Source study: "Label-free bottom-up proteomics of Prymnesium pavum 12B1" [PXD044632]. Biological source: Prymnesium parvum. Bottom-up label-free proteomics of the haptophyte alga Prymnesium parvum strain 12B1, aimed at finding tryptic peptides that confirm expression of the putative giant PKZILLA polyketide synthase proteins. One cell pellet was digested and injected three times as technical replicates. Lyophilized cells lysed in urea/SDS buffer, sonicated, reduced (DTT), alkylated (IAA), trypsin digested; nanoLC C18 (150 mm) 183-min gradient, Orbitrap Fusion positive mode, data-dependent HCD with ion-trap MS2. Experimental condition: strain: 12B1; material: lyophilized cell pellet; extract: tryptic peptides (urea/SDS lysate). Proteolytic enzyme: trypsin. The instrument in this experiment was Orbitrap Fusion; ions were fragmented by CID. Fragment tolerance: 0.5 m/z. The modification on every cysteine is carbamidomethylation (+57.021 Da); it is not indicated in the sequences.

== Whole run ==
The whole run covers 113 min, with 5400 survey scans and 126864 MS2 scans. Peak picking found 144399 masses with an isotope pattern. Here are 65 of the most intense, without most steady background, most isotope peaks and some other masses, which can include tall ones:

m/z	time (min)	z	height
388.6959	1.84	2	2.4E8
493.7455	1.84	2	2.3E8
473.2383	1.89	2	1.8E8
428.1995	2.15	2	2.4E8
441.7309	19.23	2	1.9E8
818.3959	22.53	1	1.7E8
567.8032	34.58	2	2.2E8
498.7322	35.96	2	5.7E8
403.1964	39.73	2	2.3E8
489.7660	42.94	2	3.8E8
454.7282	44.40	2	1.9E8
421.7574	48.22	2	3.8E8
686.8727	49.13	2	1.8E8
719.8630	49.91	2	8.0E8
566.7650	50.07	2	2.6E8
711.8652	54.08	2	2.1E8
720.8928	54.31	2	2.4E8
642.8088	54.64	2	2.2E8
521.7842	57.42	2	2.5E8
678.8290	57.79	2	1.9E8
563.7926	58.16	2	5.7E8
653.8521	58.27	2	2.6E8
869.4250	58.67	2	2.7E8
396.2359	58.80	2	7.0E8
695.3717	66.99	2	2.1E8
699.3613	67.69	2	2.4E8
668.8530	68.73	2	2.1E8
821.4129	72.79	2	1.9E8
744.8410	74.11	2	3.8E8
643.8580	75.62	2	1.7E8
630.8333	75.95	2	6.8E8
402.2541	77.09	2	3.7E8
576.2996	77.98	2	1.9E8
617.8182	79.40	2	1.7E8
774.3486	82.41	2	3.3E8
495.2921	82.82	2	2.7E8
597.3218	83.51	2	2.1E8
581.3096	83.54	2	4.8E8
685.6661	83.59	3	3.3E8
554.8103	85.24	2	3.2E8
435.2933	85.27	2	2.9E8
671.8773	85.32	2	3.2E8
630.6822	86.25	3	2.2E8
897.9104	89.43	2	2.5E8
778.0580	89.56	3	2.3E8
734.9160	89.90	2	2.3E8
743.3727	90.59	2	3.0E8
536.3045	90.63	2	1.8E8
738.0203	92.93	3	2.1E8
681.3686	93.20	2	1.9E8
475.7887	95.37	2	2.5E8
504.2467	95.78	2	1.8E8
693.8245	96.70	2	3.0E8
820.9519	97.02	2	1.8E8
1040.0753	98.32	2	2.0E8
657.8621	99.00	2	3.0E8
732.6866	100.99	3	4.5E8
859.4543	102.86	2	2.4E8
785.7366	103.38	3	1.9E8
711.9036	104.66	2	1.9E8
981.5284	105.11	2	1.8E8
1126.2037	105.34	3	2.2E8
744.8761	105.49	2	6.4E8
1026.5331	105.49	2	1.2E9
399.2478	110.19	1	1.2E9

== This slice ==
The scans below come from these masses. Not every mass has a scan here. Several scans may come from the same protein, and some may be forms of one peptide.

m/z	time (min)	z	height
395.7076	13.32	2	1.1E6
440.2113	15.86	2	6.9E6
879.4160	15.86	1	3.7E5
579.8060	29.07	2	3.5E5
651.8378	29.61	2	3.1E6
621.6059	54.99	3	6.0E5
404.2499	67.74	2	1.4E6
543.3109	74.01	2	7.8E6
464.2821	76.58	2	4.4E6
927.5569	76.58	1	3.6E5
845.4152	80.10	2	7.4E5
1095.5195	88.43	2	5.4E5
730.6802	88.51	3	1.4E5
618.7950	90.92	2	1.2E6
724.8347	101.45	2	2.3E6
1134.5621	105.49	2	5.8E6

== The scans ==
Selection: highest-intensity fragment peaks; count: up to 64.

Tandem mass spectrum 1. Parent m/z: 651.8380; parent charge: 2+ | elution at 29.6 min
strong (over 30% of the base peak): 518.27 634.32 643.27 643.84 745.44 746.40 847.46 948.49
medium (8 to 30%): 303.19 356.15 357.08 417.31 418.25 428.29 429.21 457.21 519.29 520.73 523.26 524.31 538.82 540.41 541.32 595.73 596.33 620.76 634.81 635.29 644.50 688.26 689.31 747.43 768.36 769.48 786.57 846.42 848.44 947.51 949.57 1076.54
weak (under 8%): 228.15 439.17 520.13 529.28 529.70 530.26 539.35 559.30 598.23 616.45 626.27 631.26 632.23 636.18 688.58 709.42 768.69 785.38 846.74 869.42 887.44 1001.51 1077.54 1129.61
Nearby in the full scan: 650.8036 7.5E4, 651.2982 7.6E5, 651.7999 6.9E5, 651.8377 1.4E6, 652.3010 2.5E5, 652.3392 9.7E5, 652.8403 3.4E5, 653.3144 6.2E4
Peak identities: 228.15 [b2], 303.19 [y2], 356.15 [b3], 417.31 [y3], 439.17 [b4-H2O], 457.21 [b4], 518.27 [y4], 529.28 [y10-H2O²⁺], 530.26 [a5], 540.41 [b5-H2O], 598.23 [b6-NH3], 631.26 [y5], 643.27 [prec-H2O²⁺], 688.26 [y6], 745.44 [y7], 768.36 [b8-NH3], 785.38 [b8], 846.42 [y8], 869.42 [b9-NH3], 947.51 [y9]
What it could be:
- INQTTGGLTNQR, 0.99

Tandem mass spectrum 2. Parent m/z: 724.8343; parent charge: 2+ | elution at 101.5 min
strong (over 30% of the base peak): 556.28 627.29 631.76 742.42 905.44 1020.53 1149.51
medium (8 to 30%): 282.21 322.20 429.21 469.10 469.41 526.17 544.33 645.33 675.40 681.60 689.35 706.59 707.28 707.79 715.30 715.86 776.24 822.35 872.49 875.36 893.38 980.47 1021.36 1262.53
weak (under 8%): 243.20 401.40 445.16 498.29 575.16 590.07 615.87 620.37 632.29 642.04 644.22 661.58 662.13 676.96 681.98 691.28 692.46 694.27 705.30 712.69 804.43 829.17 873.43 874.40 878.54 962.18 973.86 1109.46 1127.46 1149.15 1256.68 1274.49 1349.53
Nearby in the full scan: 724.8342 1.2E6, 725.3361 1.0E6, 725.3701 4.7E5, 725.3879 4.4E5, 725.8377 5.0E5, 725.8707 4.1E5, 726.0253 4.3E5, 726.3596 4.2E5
Peak identities: 282.21 [b3-H2O], 322.20 [y2], 429.21 [b4], 469.41 [y3], 526.17 [b5-H2O], 544.33 [b5], 556.28 [y4], 575.16 [y9²⁺], 627.29 [y5], 631.76 [y10²⁺], 675.40 [y11²⁺], 689.35 [b6-H2O], 707.28 [b6], 715.86 [prec-H2O²⁺], 742.42 [y6], 804.43 [b7-H2O], 822.35 [b7], 875.36 [b8-H2O], 893.38 [b8], 905.44 [y7], 980.47 [b9], 1020.53 [y8], 1021.36 [y8 iso1], 1109.46 [b10-H2O], 1127.46 [b10], 1149.51 [y9], 1256.68 [b11-H2O], 1262.53 [y10], 1274.49 [b11], 1349.53 [y11]
What it could be:
- VSIEDYDASFFR, 0.99

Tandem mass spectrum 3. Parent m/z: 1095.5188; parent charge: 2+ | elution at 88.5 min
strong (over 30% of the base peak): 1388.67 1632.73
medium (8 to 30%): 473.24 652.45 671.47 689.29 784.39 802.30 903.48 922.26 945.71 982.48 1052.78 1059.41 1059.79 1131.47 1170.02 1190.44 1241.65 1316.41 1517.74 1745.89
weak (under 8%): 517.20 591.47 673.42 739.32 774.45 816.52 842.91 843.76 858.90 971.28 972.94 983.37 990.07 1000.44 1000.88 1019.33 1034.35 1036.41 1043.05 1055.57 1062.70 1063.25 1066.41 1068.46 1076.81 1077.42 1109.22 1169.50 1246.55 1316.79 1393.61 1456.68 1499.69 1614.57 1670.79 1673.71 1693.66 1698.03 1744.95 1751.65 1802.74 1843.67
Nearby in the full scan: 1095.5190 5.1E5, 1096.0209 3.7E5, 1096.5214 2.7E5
Peak identities: 517.20 [y5], 671.47 [y7-NH3], 673.42 [b6], 774.45 [a7], 784.39 [b7-H2O], 802.30 [b7], 816.52 [y8], 982.48 [b9-H2O], 983.37 [b9-H2O iso1], 1000.44 [b9], 1059.41 [y11], 1131.47 [b10], 1190.44 [y12], 1241.65 [b12-H2O], 1388.67 [y14], 1499.69 [y15-H2O], 1517.74 [y15], 1632.73 [y16], 1673.71 [b16], 1745.89 [y17]
What it could be:
- TVLMIDEPTMGADQGNGEALK, 0.90

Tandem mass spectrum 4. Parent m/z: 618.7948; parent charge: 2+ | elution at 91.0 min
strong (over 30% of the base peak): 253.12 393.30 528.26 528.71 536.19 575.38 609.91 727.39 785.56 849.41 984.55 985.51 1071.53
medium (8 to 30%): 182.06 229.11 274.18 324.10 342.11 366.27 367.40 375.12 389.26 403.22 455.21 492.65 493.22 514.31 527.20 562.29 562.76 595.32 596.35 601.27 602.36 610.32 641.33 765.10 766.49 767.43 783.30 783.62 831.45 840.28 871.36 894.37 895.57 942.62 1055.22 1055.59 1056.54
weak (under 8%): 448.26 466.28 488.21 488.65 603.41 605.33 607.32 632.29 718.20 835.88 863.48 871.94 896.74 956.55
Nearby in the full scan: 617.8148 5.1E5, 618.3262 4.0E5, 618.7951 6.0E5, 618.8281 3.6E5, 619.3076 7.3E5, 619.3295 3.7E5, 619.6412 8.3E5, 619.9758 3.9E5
Peak identities: 182.06 [y1], 253.12 [y2], 366.27 [y3], 448.26 [y4-NH3], 528.26 [b10²⁺], 607.32 [b6-H2O], 609.91 [prec-H2O²⁺], 727.39 [y6], 871.36 [b8], 956.55 [a9], 984.55 [b9], 985.51 [b9 iso1], 1055.59 [b10], 1056.54 [b10 iso1]
What it could be:
- DVASHDFVIAY, 0.55
- another sequence or form, 0.45

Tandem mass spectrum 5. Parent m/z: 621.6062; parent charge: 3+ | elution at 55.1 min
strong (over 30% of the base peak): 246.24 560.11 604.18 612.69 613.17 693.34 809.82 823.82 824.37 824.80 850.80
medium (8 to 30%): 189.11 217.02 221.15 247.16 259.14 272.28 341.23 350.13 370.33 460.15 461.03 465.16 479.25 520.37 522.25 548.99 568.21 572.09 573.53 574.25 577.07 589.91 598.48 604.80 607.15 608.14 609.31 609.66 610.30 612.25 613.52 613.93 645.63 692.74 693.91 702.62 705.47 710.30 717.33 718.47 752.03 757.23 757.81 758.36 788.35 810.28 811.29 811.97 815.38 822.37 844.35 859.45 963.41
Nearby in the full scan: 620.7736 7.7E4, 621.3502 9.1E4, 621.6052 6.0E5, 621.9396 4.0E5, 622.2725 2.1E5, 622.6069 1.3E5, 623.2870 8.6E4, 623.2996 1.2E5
Peak identities: 221.15 [b2], 246.24 [y2], 350.13 [b3], 479.25 [b4], 573.53 [y5], 613.17 [y11²⁺], 702.62 [b12²⁺], 752.03 [b13²⁺], 809.82 [b14²⁺], 850.80 [y15²⁺]
What it could be:
- YGEECPASHQMLVDAR, 0.99

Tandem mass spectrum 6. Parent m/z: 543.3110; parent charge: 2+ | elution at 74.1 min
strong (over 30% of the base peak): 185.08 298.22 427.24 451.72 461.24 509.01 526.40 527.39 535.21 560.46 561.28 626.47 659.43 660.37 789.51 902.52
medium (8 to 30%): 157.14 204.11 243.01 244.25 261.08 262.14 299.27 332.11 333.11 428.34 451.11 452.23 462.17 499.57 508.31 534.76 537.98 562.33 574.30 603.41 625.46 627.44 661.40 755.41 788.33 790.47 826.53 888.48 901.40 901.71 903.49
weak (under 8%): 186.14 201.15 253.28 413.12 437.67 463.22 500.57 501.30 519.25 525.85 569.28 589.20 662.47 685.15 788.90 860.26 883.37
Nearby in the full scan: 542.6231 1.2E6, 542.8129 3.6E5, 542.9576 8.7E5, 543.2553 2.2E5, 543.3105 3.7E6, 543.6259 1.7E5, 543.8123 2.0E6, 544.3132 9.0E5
Peak identities: 157.14 [a2], 185.08 [b2], 204.11 [y2], 243.01 [y3-H2O], 261.08 [y3], 298.22 [b3], 332.11 [y4], 427.24 [b4], 428.34 [b4 iso1], 451.72 [y9²⁺], 461.24 [y5], 526.40 [b5], 560.46 [y6], 625.46 [b6], 659.43 [y7], 788.33 [y8], 883.37 [y9-H2O], 901.40 [y9]
What it could be:
- ALLEVVEAGGK, 0.99

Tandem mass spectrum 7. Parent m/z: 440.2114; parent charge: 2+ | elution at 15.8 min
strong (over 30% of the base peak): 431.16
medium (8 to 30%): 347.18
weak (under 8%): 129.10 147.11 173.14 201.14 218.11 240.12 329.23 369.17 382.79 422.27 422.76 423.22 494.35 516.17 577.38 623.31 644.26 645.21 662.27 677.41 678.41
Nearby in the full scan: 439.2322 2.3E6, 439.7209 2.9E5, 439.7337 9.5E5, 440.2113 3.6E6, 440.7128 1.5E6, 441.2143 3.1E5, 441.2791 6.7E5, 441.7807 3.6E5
Peak identities: 129.10 [y1-H2O], 147.11 [y1], 201.14 [y2-NH3], 218.11 [y2], 240.12 [b2-NH3], 347.18 [y3], 369.17 [b3-NH3], 431.16 [prec-H2O²⁺], 494.35 [y4], 516.17 [b4-NH3], 623.31 [y5], 644.26 [b5-H2O], 645.21 [b5-NH3], 662.27 [b5]
What it could be:
- QQEFEAK, 0.99

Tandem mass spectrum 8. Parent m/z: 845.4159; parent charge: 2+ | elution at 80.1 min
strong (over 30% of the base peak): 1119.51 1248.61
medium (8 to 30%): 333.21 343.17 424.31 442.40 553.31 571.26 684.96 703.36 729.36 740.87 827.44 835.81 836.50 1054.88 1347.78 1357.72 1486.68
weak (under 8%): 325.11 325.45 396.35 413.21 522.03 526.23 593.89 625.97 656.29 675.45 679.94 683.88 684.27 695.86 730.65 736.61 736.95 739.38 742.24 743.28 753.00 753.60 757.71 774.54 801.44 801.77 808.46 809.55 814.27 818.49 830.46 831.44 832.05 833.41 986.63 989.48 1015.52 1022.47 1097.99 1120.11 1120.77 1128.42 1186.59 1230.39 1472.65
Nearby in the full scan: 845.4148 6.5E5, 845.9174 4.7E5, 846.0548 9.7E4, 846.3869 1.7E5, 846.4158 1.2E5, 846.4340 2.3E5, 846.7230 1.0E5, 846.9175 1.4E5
Peak identities: no ion series assigned
What it could be: unassigned

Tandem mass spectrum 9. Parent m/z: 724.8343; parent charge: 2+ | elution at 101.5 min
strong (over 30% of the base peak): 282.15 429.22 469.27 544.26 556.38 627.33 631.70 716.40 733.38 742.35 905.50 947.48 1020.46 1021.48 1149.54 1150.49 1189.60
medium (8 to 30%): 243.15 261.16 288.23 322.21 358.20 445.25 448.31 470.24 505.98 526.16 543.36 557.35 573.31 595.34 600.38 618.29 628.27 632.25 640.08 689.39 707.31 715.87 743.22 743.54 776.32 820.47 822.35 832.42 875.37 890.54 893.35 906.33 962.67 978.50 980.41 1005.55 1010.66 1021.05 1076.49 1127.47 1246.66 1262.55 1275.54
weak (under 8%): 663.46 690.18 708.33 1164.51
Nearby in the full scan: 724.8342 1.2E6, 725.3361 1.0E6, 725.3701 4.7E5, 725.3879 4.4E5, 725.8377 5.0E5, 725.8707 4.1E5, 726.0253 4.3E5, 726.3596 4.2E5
Same precursor as scan 2 and at about the same time. Recurring here: scan 2's y4, y5, y6, y7, y8, y9, y10 and y10²⁺.
Peak identities: 282.15 [b3-H2O], 322.21 [y2], 429.22 [b4], 469.27 [y3], 470.24 [y3 iso1], 526.16 [b5-H2O], 544.26 [b5], 556.38 [y4], 557.35 [y4 iso1], 627.33 [y5], 628.27 [y5 iso1], 631.70 [y10²⁺], 689.39 [b6-H2O], 707.31 [b6], 708.33 [b6 iso1], 715.87 [prec-H2O²⁺], 742.35 [y6], 743.22 [y6 iso1], 822.35 [b7], 875.37 [b8-H2O], 893.35 [b8], 905.50 [y7], 906.33 [y7 iso1], 980.41 [b9], 1020.46 [y8], 1127.47 [b10], 1149.54 [y9], 1150.49 [y9 iso1], 1262.55 [y10]
What it could be:
- VSIEDYDASFFR, 0.99

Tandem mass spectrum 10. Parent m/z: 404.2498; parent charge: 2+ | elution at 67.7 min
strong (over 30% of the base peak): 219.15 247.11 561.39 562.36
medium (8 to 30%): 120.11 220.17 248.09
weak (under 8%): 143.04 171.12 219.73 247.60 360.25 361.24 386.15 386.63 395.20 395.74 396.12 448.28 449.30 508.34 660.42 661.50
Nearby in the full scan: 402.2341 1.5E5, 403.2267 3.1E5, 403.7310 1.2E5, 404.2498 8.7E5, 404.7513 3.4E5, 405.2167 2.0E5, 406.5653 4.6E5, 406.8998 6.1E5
Peak identities: 219.15 [a2], 247.11 [b2], 360.25 [b3], 361.24 [y3], 395.20 [prec-H2O²⁺], 448.28 [y4], 449.30 [y4 iso1], 561.39 [y5], 562.36 [y5 iso1], 660.42 [y6]
What it could be:
- FVLSTLK, 0.99

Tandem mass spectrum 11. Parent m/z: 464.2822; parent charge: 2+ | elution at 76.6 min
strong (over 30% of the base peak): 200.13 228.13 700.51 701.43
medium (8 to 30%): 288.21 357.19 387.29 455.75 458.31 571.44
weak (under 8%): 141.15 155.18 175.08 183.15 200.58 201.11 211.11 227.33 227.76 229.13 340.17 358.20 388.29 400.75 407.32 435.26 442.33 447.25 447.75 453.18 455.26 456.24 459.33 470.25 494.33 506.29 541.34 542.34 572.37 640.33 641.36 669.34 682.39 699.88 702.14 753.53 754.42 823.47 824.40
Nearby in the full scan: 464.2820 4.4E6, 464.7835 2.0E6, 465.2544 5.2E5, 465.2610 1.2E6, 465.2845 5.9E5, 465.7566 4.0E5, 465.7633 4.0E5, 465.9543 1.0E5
Peak identities: 175.08 [y1], 200.13 [a2], 211.11 [b2-NH3], 228.13 [b2], 288.21 [y2], 357.19 [b3], 358.20 [b3 iso1], 387.29 [y3], 388.29 [y3 iso1], 407.32 [y7²⁺], 455.26 [prec-H2O²⁺], 458.31 [y4], 459.33 [y4 iso1], 470.25 [b4], 541.34 [b5], 542.34 [b5 iso1], 571.44 [y5], 572.37 [y5 iso1], 640.33 [b6], 700.51 [y6], 701.43 [y6 iso1], 753.53 [b7]
What it could be:
- NIEIAVLR, 0.99

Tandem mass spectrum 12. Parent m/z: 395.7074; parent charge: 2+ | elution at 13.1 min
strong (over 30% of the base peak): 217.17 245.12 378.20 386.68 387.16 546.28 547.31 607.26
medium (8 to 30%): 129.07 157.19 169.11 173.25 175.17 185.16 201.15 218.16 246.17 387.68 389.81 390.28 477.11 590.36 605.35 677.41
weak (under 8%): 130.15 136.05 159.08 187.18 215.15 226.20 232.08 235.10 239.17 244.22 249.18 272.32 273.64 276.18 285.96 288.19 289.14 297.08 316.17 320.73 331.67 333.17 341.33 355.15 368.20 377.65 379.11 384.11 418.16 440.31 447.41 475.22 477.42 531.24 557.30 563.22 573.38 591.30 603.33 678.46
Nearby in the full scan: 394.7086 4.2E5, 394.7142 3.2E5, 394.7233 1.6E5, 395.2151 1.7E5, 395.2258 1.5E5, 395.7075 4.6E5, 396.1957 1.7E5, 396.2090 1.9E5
Peak identities: 129.07 [y1-H2O], 217.17 [a2], 245.12 [b2], 288.19 [a3], 289.14 [y3], 316.17 [b3], 355.15 [b4-H2O], 387.16 [prec-H2O²⁺], 418.16 [y4], 475.22 [y5], 546.28 [y6], 573.38 [b6], 677.41 [y7], 678.46 [y7 iso1]
What it could be:
- IMAGEAAK, 0.99

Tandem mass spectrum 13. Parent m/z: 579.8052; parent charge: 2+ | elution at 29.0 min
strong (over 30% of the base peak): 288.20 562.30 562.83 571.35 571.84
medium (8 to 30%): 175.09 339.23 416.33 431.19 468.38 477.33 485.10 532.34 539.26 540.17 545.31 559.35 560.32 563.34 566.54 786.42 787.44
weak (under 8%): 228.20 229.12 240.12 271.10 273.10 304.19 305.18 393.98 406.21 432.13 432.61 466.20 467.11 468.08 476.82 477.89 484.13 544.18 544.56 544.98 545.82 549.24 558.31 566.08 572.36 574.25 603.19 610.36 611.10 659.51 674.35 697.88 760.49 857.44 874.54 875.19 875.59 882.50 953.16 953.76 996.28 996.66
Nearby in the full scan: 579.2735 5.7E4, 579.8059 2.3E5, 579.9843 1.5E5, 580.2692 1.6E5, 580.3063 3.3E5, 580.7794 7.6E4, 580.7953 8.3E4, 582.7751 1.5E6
Peak identities: no ion series assigned
What it could be: no confident match

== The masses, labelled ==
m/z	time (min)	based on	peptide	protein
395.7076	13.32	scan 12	IMAGEAAK	RNA helicase (A0AB34IDK0)
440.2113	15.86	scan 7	QQEFEAK	Nucleoside-diphosphate kinase (A0AB34K7T1)
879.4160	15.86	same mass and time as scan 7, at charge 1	QQEFEAK	Nucleoside-diphosphate kinase (A0AB34K7T1)
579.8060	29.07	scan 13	unlabelled	-
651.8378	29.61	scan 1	INQTTGGLTNQR	RNA helicase (A0AB34IDK0)
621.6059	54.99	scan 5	YGEECPASHQMLVDAR	RNA helicase (A0AB34IDK0)
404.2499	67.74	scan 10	FVLSTLK	RNA helicase (A0AB34IDK0)
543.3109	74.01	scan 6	ALLEVVEAGGK	Proteasome subunit alpha type (A0AB34K9F0)
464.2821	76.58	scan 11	NIEIAVLR	Proteasome subunit alpha type (A0AB34K9F0)
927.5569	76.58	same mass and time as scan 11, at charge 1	NIEIAVLR	Proteasome subunit alpha type (A0AB34K9F0)
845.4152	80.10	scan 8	unlabelled	-
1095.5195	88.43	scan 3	TVLMIDEPTMGADQGNGEALK	RNA helicase (A0AB34IDK0)
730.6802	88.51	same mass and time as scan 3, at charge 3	TVLMIDEPTMGADQGNGEALK	RNA helicase (A0AB34IDK0)
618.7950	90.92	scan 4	DVASHDFVIAY (uncertain)	40S ribosomal protein S19 (A0AB34J5K7), if the peptide is right
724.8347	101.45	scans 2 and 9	VSIEDYDASFFR	RNA helicase (A0AB34IDK0)
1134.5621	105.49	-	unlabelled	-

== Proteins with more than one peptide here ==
- Scans 1, 2, 3, 5, 9, 10 and 12: 6 peptides of RNA helicase (AB1Y20_014677, A0AB34IDK0). These scans cover residues 161-168, 249-271, 413-424, 458-478 and 788-799 of its 954 residues.
- Scans 6 and 11: 2 peptides of Proteasome subunit alpha type (AB1Y20_001366, A0AB34K9F0). These scans cover residues 192-210 of its 247 residues.